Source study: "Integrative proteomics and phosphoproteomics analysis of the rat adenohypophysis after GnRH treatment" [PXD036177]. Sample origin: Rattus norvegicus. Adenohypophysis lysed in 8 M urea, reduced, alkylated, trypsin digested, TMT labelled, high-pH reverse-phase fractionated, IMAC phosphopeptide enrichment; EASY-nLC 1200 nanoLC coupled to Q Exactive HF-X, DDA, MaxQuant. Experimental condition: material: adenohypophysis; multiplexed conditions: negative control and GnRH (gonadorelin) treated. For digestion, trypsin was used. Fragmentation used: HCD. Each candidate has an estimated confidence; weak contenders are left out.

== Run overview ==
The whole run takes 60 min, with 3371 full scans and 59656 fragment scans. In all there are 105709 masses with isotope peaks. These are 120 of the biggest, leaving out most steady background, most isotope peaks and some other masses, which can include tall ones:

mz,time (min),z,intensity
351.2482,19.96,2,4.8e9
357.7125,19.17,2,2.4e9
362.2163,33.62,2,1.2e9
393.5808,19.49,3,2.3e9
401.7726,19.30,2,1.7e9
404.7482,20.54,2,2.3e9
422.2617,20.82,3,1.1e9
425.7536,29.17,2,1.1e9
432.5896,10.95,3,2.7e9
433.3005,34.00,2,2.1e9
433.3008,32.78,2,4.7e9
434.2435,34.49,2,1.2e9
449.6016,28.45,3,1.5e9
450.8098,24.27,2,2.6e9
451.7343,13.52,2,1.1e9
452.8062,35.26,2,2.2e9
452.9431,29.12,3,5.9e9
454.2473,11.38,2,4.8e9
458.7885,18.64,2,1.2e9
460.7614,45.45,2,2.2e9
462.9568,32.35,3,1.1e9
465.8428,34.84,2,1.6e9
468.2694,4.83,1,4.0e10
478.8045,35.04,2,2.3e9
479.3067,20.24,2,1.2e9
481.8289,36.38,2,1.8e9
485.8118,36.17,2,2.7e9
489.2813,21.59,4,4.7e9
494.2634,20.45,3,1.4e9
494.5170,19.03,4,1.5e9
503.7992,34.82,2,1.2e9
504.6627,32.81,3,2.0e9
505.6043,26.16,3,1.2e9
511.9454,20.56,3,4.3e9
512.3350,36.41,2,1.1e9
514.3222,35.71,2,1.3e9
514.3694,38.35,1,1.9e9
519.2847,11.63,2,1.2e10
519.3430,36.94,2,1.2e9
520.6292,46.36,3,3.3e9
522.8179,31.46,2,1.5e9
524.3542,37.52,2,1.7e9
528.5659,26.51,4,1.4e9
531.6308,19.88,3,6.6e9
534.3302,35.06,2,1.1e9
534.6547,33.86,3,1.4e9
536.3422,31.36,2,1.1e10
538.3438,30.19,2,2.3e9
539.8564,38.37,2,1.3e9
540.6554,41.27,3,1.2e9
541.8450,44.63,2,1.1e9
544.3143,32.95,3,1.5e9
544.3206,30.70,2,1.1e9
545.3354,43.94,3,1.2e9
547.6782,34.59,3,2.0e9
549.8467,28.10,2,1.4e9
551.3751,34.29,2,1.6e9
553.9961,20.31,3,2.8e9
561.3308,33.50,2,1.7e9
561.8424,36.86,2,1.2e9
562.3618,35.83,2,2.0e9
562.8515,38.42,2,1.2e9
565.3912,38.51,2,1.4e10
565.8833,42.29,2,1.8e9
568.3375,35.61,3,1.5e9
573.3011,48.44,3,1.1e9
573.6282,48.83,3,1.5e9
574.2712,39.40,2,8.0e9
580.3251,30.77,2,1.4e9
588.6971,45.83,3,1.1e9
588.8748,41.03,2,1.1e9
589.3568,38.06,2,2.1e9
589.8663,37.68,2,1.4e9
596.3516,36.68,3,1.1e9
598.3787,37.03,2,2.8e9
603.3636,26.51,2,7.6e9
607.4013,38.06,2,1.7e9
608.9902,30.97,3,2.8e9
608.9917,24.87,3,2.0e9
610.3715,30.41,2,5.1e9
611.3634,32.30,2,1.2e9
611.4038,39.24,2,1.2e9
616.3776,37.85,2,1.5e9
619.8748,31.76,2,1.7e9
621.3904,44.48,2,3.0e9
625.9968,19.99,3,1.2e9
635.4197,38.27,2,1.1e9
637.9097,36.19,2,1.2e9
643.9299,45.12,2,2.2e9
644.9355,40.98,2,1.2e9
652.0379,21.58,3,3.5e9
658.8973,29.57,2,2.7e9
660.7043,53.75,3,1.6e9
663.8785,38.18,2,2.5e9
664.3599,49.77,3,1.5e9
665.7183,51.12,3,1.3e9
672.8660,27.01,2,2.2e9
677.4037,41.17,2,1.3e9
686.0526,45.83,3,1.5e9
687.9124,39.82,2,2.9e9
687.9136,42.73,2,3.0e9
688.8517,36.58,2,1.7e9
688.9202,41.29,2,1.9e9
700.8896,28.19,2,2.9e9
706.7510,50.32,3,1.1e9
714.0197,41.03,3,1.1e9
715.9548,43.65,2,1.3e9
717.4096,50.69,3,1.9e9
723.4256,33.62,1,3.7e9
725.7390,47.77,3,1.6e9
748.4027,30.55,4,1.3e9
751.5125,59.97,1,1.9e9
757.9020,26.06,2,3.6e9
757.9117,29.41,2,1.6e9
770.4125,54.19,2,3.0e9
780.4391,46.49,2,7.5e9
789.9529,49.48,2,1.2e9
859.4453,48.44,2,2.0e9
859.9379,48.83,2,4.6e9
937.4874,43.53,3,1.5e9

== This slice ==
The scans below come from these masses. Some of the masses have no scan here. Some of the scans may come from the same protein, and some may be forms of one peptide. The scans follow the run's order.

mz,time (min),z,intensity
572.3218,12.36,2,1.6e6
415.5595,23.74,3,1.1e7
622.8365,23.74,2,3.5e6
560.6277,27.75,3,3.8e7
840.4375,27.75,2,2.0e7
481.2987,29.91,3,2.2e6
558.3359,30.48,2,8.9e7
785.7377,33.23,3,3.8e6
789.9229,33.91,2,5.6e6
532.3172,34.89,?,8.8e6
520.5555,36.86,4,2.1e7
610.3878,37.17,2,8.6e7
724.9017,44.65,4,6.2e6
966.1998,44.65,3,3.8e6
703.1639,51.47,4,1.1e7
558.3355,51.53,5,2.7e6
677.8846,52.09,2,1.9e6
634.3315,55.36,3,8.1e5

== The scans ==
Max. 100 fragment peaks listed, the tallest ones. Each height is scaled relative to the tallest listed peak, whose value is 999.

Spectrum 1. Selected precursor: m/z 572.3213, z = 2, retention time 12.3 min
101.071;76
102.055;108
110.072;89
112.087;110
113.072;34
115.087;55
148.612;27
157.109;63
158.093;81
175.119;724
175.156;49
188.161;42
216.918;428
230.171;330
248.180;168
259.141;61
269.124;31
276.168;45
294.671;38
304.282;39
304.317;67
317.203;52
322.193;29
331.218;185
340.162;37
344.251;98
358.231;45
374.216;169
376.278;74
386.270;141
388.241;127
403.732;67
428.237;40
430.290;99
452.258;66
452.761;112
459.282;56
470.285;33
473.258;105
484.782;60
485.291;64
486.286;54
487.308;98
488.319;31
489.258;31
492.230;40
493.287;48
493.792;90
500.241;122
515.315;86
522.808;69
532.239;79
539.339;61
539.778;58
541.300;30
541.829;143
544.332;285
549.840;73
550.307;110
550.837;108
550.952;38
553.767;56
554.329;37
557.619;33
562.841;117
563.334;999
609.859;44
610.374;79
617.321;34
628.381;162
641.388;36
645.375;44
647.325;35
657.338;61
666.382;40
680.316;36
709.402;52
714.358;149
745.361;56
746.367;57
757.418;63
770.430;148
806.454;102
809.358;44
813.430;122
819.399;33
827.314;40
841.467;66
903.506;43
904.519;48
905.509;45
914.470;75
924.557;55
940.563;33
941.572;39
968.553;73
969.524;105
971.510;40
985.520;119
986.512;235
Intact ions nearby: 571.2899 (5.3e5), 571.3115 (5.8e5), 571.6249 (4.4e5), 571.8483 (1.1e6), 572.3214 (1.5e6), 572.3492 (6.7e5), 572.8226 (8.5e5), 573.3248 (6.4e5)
Peak identities: 175.12 y1+, 230.17 tag ion, 331.22 b1+, 374.22 y3+, 714.36 y7+, 770.43 b6+, 813.43 y8+, 112.09 immonium R-NH3, 102.06 immonium E, 969.52 b8+, 430.29 b2+, 487.31 b3+, 158.09 y1-NH3+, 101.07 immonium Q, 841.47 b7+, 157.11 y1-H2O+, 657.34 y6+, 641.39 b5+
ID: (tmt)-TVGPGEAQR
Estimated probability: 0.99

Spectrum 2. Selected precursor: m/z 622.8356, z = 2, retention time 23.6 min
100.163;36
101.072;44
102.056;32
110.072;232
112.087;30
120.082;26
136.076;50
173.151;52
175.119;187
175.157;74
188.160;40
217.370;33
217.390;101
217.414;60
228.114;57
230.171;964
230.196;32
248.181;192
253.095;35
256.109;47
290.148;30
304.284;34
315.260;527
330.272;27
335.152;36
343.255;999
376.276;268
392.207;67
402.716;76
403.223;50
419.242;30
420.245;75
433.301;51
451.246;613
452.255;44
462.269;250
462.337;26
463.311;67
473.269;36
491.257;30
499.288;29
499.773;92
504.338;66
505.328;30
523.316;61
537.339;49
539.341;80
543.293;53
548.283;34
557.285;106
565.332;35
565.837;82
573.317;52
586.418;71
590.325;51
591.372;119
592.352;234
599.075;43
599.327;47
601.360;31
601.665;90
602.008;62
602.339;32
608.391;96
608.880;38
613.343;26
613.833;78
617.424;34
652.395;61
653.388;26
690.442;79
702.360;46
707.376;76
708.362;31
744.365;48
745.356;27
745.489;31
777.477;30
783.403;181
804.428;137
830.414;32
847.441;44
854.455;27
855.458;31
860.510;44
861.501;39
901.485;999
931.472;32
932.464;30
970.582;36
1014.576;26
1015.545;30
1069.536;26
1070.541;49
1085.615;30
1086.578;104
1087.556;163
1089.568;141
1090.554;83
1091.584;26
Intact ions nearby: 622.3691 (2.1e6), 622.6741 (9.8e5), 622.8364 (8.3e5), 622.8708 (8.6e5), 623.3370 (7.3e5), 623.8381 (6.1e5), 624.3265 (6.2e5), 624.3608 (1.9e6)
Peak identities: 343.26 b1+, 230.17 tag ion, 315.26 a1+, 462.27 y4+, 110.07 immonium H, 175.12 y1+, 783.40 b5+, 613.83 p-H2O++, 392.21 b5++, 537.34 b3+, 1070.54 b8+, 112.09 immonium R-NH3
ID: (tmt)-LGHMDLSSR
Estimated probability: 0.85
Competing matches: none of these (0.15)

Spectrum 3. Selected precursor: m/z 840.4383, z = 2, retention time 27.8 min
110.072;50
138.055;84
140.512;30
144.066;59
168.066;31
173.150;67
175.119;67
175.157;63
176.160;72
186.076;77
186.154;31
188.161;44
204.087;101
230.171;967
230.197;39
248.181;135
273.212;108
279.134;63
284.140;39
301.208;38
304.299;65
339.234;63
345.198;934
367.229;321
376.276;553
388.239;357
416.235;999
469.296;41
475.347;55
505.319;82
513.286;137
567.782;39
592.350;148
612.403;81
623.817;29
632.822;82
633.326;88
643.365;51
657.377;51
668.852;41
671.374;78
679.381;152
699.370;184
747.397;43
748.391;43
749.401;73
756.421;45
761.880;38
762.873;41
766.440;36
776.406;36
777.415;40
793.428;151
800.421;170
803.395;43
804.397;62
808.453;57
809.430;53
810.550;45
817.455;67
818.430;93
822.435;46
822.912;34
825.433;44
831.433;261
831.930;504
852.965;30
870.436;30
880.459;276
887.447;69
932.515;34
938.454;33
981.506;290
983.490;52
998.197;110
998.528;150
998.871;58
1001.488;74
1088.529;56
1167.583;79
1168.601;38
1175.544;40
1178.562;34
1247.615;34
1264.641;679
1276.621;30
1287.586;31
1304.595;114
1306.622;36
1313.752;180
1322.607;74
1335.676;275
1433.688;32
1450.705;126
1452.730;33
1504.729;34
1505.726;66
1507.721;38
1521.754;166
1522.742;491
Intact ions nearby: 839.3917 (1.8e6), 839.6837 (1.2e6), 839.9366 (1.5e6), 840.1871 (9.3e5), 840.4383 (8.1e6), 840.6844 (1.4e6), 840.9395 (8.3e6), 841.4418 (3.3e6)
Peak identities: 416.24 b2+, 230.17 tag ion, 345.20 b1+, 1264.64 y9+, 376.28 y1+, 831.93 p-NH3++, 388.24 a2+, 981.51 y7+, 880.46 y6+, 1335.68 y10+, 831.43 p-H2O++, 699.37 b4+, 800.42 b5+, 679.38 y4+, 793.43 y5+, 592.35 y3+, 513.29 b3+, 1304.60 b10+, 633.33 y9++ 13C, 632.82 y9++, 505.32 y2+, 1167.58 y8+, 671.37 a4+, 1001.49 b7+, 887.45 b6+, 1088.53 b8+, 983.49 b7-H2O+, 1175.54 b9+, 284.14 internal PW, 776.41 y5-NH3+, 1247.62 y9-NH3+, 1287.59 b10-NH3+, 623.82 y9-H2O++
ID: (tmt)-DAPWTSNSSEK(tmt)
Estimated probability: 0.99

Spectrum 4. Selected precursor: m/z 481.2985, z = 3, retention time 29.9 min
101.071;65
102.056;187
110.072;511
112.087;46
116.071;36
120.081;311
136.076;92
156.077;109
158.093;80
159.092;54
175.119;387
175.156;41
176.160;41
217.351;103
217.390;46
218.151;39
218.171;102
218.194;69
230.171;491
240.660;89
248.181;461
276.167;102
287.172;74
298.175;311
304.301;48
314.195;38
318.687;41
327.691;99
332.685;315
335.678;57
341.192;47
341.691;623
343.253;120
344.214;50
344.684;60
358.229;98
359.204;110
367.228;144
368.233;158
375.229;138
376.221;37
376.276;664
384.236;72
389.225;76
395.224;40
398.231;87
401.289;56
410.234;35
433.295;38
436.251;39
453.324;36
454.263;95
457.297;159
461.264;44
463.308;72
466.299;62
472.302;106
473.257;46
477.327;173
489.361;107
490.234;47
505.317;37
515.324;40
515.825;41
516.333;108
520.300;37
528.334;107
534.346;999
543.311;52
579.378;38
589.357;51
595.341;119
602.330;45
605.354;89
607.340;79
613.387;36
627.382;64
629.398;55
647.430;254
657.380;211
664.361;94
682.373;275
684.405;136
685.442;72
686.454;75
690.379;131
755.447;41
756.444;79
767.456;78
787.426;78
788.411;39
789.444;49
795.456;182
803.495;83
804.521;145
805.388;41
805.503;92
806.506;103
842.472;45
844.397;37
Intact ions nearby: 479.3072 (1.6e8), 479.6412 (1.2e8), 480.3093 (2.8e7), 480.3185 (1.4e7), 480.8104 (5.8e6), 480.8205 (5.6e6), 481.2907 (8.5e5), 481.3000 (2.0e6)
Peak identities: 534.35 y3+, 376.28 y1+, 341.69 b4++, 110.07 immonium H, 230.17 tag ion, 332.69 b4-H2O++, 298.18 b3++, 682.37 b4+, 647.43 y4+, 795.46 b5+, 477.33 y2+, 343.25 b1+, 595.34 b3+, 516.33 y3-H2O+, 664.36 b4-H2O+, 240.66 b2++, 398.23 b5++, 389.23 b5-H2O++
ID: (tmt)-LHN(deam)SLIGTK(tmt)
Estimated probability: 0.99

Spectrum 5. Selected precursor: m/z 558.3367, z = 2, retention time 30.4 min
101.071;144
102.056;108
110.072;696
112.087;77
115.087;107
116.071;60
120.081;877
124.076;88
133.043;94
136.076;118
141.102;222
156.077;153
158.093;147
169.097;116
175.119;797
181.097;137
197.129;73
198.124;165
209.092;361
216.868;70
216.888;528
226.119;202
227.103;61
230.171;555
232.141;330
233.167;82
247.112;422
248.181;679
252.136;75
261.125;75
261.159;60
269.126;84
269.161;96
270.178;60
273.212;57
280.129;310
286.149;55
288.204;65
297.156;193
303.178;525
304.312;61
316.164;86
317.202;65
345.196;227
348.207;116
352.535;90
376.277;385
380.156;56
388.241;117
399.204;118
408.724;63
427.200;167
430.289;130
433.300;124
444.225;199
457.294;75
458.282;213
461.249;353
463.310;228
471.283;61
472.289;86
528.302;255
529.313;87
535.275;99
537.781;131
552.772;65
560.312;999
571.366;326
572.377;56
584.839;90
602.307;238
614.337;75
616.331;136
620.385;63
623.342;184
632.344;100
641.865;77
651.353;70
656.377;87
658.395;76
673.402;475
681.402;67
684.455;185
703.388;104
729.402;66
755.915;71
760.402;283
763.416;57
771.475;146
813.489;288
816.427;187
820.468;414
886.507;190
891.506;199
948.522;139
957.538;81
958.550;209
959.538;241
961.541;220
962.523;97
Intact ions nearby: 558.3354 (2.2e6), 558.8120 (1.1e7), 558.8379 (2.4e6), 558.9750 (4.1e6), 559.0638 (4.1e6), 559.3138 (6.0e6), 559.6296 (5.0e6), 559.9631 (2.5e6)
Peak identities: 175.12 y1+, 230.17 tag ion, 303.18 y2+, 571.37 b3+, 813.49 b5+, 345.20 b1+, 458.28 b2+, 684.46 b4+, 158.09 y1-NH3+, 771.48 y6+, 101.07 immonium Q, 430.29 a2+, 102.06 immonium E, 112.09 immonium R-NH3, 658.40 y5+, 317.20 a1+, 286.15 y2-NH3+
ID: (tmt)-DLIIEQR
Estimated probability: 0.98

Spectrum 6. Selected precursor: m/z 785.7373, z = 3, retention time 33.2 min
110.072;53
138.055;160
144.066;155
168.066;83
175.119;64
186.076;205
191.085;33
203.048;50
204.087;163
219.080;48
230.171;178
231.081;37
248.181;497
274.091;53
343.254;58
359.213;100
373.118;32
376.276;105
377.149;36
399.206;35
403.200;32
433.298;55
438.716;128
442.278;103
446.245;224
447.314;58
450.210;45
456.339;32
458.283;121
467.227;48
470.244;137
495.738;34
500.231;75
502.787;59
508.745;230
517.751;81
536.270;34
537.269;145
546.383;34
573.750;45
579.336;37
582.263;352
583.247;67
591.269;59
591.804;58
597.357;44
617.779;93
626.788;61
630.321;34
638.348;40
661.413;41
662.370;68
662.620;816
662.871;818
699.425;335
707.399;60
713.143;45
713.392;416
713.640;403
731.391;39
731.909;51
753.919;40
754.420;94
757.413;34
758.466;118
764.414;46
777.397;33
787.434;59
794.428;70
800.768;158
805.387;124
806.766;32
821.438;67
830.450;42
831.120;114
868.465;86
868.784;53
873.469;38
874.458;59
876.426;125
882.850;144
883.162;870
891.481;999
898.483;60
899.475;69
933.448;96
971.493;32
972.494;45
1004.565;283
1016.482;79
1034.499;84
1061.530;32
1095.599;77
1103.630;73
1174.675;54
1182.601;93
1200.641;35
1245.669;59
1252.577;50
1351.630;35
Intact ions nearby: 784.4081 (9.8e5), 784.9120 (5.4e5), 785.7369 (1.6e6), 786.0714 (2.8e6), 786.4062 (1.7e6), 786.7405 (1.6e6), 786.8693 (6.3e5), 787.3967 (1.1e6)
Peak identities: 891.48 y9+, 1004.57 y10+, 446.25 y9++, 230.17 tag ion, 537.27 b2+, 876.43 b6+, 805.39 b5+, 442.28 y4+, 933.45 b7+, 1034.50 b8+, 1016.48 b8-H2O+, 1103.63 y11+, 794.43 y8+, 175.12 y1+, 707.40 y7+, 502.79 y10++, 874.46 y9-NH3+, 1174.68 y12+, 110.07 immonium H, 1252.58 b10+, 450.21 internal PSGAH, 731.39 y15-H2O++, 873.47 y9-H2O+, 579.34 y5+, 377.15 internal AGTM(ox), 1351.63 b11+, 777.40 y8-NH3+
ID: (tmt)-FC(cam)PGNAGTM(ox)AVLPSGAHPVAR
Estimated probability: 0.99

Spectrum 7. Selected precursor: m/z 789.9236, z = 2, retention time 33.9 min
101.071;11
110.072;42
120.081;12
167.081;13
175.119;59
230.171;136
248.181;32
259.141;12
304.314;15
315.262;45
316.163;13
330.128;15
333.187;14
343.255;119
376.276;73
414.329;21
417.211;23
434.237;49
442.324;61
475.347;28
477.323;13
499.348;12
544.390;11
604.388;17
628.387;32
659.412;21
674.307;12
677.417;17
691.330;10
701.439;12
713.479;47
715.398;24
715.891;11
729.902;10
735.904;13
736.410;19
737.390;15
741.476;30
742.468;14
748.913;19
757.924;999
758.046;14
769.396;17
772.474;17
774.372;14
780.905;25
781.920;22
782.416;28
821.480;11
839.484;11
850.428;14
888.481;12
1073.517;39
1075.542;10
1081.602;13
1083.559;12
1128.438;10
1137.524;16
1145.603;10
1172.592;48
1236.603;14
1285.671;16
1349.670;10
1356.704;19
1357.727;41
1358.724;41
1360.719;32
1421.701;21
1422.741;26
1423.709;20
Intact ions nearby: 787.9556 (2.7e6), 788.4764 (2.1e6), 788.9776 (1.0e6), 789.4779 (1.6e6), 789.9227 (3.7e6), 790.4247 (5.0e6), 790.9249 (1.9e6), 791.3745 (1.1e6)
Peak identities: 757.92 p-CH4SO++, 230.17 tag ion, 343.26 b1+, 442.32 b2+, 175.12 y1+, 434.24 y4+, 1172.59 y11-CH4SO+, 713.48 a5+, 315.26 a1+, 628.39 b4+, 741.48 b5+, 780.91 p-H2O++, 417.21 y4-NH3+, 414.33 a2+, 1285.67 b10-H2O+, 1137.52 y10+, 774.37 y7-CH4SO+, 333.19 y3+, 1236.60 y11+, 316.16 y3-NH3+, 259.14 y2-NH3+, 499.35 b3+, 674.31 y6-NH3+, 101.07 immonium Q, 691.33 y6+, 1145.60 b8+
ID: (tmt)-LVGEIM(ox)QETGTR
Estimated probability: 0.99

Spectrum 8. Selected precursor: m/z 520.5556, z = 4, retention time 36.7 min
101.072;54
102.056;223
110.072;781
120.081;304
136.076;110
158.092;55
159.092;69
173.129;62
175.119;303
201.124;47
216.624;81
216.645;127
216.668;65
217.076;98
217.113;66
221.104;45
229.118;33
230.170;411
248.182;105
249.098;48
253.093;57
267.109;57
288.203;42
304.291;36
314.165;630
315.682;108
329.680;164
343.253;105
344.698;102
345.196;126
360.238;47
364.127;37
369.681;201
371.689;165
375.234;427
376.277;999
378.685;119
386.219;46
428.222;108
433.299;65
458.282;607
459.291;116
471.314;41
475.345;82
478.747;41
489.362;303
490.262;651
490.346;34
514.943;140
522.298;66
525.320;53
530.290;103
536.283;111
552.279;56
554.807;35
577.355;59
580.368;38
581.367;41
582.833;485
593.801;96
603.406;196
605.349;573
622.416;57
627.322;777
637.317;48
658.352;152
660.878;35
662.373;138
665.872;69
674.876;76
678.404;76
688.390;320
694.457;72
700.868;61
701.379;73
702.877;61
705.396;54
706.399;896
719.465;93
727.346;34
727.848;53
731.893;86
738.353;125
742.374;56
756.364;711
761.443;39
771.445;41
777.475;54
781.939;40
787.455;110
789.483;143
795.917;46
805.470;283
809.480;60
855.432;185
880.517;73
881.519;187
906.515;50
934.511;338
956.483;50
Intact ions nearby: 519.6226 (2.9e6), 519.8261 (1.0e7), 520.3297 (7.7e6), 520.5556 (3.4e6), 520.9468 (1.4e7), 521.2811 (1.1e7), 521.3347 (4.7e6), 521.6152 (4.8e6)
Peak identities: 376.28 y1+, 458.28 y6++, 582.83 b8++, 230.17 tag ion, 489.36 y2+, 459.29 b6-NH3++, 343.25 b1+, 731.89 b11++, 674.88 b10++, 665.87 b10-H2O++, 101.07 immonium Q, 525.32 b7++, 795.92 b12++, 471.31 b2+
ID: (tmt)-IQIPRPDDPSNQIK(tmt)
Estimated probability: 0.99
Likely co-fragmented peptide: (tmt)-LDFTVEHDSLR, 3+, precursor 520.95. Ions: 175.12 y1+, 288.20 y2+, 375.23 y3+, 490.26 y4+, 605.35 b3+, 627.32 y5+, 706.40 b4+, 756.36 y6+, 805.47 b5+, 855.43 y7+, 934.51 b6+, 956.48 y8+

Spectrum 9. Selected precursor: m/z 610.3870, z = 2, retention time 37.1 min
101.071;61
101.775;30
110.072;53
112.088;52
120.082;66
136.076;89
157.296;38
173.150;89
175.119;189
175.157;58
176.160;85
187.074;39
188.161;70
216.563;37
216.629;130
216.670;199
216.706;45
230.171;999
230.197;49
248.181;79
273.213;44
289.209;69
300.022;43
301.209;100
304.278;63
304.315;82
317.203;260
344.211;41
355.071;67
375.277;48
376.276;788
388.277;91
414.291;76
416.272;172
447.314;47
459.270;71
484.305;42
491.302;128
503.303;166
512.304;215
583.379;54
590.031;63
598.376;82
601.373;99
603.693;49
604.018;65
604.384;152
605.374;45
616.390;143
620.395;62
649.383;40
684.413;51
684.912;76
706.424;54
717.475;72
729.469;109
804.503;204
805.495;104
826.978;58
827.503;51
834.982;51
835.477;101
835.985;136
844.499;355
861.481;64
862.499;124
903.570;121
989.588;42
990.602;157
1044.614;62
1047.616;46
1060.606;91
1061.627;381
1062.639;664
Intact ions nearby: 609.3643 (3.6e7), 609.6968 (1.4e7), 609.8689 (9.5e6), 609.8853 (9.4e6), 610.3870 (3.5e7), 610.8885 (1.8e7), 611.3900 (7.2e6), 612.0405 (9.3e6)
Peak identities: 230.17 tag ion, 376.28 y1+, 844.50 b6+, 317.20 b1+, 804.50 y5+, 416.27 b2+, 503.30 b3+, 604.38 y3+, 616.39 b4+, 491.30 y2+, 903.57 y6+, 729.47 b5+, 601.37 p-H2O++, 388.28 a2+, 598.38 b4-H2O+, 717.48 y4+, 289.21 a1+
ID: (tmt)-SVSLLDK(tmt)
Estimated probability: 0.99

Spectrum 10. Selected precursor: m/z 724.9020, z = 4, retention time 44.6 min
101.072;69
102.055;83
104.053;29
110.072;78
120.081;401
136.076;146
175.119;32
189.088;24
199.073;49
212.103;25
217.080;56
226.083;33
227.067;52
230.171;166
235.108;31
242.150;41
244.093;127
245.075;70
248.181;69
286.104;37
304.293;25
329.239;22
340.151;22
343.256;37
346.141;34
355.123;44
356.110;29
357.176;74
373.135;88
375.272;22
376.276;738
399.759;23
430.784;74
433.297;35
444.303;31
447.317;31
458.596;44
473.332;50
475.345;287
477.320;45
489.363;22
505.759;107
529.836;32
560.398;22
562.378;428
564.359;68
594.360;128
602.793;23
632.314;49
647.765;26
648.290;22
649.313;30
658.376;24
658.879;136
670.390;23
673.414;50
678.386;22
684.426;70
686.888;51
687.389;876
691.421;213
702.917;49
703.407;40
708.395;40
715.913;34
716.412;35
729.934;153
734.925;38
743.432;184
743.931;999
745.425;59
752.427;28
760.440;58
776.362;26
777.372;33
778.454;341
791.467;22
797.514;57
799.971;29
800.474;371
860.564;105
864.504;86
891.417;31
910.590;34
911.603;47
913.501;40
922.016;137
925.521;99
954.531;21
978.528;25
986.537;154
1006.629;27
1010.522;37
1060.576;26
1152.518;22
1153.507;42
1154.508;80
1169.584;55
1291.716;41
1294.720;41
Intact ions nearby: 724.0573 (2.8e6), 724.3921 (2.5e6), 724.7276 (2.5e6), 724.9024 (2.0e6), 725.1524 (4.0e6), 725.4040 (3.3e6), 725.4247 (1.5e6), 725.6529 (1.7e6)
Peak identities: 743.93 b10++, 687.39 b9++, 376.28 y1+, 562.38 y3+, 120.08 immonium F, 800.47 b11++, 778.45 y5+, 475.35 y2+, 691.42 y4+, 230.17 tag ion, 986.54 b14++, 922.02 b13++, 658.88 b8++, 594.36 b7++, 244.09 internal QD, 860.56 b4+, 925.52 y6+, 373.14 internal QDE, 864.50 b12++, 102.06 immonium E, 357.18 internal IQD, 430.78 b4++, 245.08 internal DE, 101.07 immonium Q, 760.44 y5-H2O+, 217.08 internal SE, 1169.58 y8+, 227.07 internal DE-H2O, 673.41 y4-H2O+, 199.07 internal SE-H2O, 355.12 internal QDE-H2O, 242.15 internal IQ, 913.50 b13-NH3++, 734.93 b10-H2O++, 529.84 b6++, 235.11 internal FS, 189.09 internal SE-CO, 791.47 b11-H2O++, 678.39 b9-H2O++
ID: (tmt)-K(tmt)SSVPTEEGLIQDEFSESVK(tmt)
Estimated probability: 0.99

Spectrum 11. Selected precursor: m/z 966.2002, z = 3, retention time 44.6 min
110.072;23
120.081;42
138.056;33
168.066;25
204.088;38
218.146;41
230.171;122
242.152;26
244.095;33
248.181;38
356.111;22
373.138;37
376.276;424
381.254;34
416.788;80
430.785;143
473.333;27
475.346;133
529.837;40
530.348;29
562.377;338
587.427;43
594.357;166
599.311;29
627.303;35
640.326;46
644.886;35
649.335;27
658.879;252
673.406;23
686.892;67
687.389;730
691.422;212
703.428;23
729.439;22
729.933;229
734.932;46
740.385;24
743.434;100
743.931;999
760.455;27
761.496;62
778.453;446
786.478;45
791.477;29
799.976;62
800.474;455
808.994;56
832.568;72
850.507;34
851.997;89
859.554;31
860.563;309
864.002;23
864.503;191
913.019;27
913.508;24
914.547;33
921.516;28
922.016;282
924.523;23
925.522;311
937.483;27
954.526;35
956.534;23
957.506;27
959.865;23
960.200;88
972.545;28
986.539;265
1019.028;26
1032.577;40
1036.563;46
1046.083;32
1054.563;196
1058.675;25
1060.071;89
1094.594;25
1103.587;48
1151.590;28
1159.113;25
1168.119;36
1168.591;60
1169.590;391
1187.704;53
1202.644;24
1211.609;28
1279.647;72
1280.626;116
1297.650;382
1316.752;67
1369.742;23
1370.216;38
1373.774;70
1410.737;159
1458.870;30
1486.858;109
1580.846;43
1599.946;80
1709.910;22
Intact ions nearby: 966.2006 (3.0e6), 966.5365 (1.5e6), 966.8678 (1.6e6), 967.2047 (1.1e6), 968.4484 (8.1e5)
Same neutral mass as scan 10, in a different charge state and at about the same time. Recurring here: scan 10's b14++, y1+, y2+, y3+, y4+, y5+, y6+ and y8+.
Peak identities: 743.93 b10++, 687.39 b9++, 800.47 b11++, 778.45 y5+, 376.28 y1+, 1169.59 y8+, 1297.65 y9+, 562.38 y3+, 925.52 y6+, 860.56 b4+, 922.02 b13++, 986.54 b14++, 658.88 b8++, 691.42 y4+, 1054.56 y7+, 864.50 b12++, 594.36 b7++, 1410.74 y10+, 430.79 b4++, 475.35 y2+, 230.17 tag ion, 1280.63 y9-NH3+, 1486.86 b10+, 1060.07 b15++, 960.20 p-H2O+++, 1599.95 b11+, 832.57 a4+, 1279.65 y9-H2O+, 1373.77 b9+, 1316.75 b8+, 761.50 b3+, 1187.70 b7+, 1103.59 b16++, 1036.56 y7-H2O+, 734.93 b10-H2O++, 640.33 y9-H2O++, 587.43 b1+, 1580.85 y12+, 120.08 immonium F, 529.84 b6++, 373.14 internal QDE, 1168.12 b17++, 627.30 internal PTEEGL, 381.25 b3++, 244.10 internal QD, 1458.87 a10+, 791.48 b11-H2O++, 1151.59 y8-H2O+, 913.02 b13-H2O++, 649.34 y9++, 1019.03 y16++, 242.15 internal IQ, 1058.68 b6+, 1094.59 b16-H2O++, 1159.11 b17-H2O++, 913.51 b13-NH3++, 673.41 y4-H2O+
ID: (tmt)-K(tmt)SSVPTEEGLIQDEFSESVK(tmt)
Estimated probability: 0.99

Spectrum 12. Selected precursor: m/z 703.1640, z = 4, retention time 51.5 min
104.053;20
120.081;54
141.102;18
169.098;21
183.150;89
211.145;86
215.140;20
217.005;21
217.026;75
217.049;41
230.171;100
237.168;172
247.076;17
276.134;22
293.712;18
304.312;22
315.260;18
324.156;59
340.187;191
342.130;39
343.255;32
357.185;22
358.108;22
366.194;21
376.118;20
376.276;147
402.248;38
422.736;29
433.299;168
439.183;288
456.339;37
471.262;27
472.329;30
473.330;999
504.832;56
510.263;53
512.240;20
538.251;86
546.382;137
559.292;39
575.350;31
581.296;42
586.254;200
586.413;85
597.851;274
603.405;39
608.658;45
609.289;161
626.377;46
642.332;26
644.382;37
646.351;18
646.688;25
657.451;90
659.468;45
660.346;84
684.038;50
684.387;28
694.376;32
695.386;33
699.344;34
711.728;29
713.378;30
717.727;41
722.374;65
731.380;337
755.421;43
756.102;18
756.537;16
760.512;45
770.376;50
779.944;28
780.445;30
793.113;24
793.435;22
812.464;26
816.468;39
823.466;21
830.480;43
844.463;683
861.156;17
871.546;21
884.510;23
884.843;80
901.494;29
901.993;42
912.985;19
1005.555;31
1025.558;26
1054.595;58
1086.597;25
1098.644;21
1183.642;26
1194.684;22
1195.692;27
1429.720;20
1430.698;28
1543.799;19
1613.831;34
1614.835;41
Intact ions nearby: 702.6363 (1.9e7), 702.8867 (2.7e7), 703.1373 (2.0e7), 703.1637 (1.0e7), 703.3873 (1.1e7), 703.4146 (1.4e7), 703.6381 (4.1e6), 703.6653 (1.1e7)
Peak identities: no assignments
ID: no confident match

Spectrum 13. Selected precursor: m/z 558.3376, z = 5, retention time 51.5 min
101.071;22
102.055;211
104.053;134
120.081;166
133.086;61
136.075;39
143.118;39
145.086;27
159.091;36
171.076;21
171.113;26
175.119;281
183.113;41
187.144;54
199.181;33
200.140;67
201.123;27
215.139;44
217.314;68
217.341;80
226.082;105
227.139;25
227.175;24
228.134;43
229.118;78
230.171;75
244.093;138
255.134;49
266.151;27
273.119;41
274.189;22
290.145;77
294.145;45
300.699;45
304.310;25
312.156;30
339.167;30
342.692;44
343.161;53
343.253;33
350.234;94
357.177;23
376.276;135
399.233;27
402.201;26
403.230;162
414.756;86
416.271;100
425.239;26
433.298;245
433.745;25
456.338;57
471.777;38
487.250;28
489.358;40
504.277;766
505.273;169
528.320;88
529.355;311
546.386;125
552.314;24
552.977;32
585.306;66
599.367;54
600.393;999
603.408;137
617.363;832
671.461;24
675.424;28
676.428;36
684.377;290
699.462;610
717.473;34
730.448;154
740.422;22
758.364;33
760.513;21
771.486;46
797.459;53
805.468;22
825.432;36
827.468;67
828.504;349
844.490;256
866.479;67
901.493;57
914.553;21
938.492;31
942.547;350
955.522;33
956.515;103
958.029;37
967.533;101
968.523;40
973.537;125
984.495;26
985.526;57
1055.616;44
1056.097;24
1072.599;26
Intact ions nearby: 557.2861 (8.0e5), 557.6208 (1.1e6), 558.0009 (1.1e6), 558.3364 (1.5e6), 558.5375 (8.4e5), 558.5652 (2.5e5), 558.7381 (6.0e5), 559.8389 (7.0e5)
Peak identities: 529.36 y3-NH3+, 433.30 y2+, 102.06 immonium E, 120.08 immonium F, 603.41 b3+, 376.28 y1+, 546.39 y3+, 416.27 y2-NH3+, 230.17 tag ion, 901.49 b12++, 456.34 b2+, 958.03 b13++, 343.25 b1+, 1056.10 b15-H2O++, 101.07 immonium Q, 760.51 y5+
ID: (tmt)-IIFPAAEDK(tmt)DQDLITIIGK(tmt)
Estimated probability: 0.90

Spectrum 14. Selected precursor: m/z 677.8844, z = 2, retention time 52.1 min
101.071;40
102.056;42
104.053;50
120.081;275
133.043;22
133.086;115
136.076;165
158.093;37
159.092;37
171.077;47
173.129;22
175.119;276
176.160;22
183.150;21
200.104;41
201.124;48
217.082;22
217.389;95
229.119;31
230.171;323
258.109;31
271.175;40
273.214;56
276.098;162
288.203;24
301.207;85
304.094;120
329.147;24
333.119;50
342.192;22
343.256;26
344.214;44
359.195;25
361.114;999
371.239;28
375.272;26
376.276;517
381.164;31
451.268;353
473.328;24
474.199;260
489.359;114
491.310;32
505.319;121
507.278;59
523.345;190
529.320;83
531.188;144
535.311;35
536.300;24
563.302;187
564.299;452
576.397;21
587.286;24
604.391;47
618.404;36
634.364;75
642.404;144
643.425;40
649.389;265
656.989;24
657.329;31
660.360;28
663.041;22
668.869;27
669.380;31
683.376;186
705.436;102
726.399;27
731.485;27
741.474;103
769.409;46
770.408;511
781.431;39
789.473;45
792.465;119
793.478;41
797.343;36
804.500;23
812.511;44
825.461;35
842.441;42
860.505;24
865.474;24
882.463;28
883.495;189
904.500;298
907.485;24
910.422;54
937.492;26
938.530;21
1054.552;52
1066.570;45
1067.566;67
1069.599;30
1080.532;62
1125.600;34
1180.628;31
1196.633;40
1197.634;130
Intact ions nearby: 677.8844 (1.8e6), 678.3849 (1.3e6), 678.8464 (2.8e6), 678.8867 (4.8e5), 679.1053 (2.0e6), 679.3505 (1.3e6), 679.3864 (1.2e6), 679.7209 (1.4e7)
Peak identities: 451.27 y3+, 230.17 tag ion, 904.50 b6+, 175.12 y1+, 120.08 immonium F, 563.30 b3+, 136.08 immonium Y, 792.47 y6+, 301.21 b1+, 1067.57 b7+, 273.21 a1+, 1054.55 y8+, 789.47 b5+, 271.18 y2-NH3+, 158.09 y1-NH3+, 535.31 a3+, 669.38 p-NH3++, 668.87 p-H2O++, 907.49 y7+, 288.20 y2+
ID: (tmt)-AFDLIDYLR
Estimated probability: 0.99

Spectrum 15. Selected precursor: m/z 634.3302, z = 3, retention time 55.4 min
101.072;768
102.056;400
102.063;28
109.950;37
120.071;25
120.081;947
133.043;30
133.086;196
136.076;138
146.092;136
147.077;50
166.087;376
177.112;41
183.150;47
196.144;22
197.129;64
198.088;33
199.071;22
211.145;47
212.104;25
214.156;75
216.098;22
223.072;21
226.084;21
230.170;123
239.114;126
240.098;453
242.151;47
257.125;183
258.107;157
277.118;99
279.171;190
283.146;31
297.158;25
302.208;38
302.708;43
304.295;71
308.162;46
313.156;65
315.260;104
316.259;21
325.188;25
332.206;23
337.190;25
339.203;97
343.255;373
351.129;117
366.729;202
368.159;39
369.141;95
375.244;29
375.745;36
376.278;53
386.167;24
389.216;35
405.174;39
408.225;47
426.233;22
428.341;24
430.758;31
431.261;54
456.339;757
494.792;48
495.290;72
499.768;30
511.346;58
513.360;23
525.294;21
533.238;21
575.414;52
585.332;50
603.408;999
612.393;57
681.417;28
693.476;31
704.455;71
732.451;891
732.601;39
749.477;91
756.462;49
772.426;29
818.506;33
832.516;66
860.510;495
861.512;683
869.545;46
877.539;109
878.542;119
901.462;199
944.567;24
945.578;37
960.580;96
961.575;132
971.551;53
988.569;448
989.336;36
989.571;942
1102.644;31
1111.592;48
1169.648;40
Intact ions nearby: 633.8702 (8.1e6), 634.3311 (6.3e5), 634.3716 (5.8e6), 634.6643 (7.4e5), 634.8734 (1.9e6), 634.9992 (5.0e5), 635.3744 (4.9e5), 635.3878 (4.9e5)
Peak identities: no assignments
ID: none found

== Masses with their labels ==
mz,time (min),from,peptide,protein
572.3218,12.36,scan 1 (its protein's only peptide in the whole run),(tmt)-TVGPGEAQR,Sdhaf3 (rests on one peptide)
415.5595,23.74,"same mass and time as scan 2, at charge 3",(tmt)-LGHMDLSSR,Lnpep
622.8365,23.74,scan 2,(tmt)-LGHMDLSSR,Lnpep
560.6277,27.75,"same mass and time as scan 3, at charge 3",(tmt)-DAPWTSNSSEK(tmt),Hdlbp
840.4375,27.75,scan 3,(tmt)-DAPWTSNSSEK(tmt),Hdlbp
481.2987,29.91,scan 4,(tmt)-LHN(deam)SLIGTK(tmt),Hdlbp
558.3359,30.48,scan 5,(tmt)-DLIIEQR,Hdlbp
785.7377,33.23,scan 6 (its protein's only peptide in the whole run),(tmt)-FC(cam)PGNAGTM(ox)AVLPSGAHPVAR,Lage3 (rests on one peptide)
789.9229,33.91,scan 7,(tmt)-LVGEIM(ox)QETGTR,Hdlbp
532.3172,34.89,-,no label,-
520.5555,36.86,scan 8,(tmt)-IQIPRPDDPSNQIK(tmt),Hdlbp
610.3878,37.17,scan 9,(tmt)-SVSLLDK(tmt),Lnpep
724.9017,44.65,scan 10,(tmt)-K(tmt)SSVPTEEGLIQDEFSESVK(tmt),Lnpep
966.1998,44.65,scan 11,(tmt)-K(tmt)SSVPTEEGLIQDEFSESVK(tmt),Lnpep
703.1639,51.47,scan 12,no label,-
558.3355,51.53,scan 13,(tmt)-IIFPAAEDK(tmt)DQDLITIIGK(tmt),Hdlbp
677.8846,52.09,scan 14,(tmt)-AFDLIDYLR,Lnpep
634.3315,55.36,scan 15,no label,-

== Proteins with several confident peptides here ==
- Scans 2, 9, 10, 11 and 14: 4 peptides of Leucyl-cystinyl aminopeptidase (Lnpep, P97629). These scans cover residues 334-353, 670-676, 749-757 and 782-790 of its 1025 residues.
- Scans 3, 4, 5, 7, 8 and 13: 6 peptides of Vigilin (Hdlbp, Q9Z1A6). These scans cover residues 184-197, 244-255, 511-517, 664-672, 761-779 and 1230-1240 of its 1268 residues.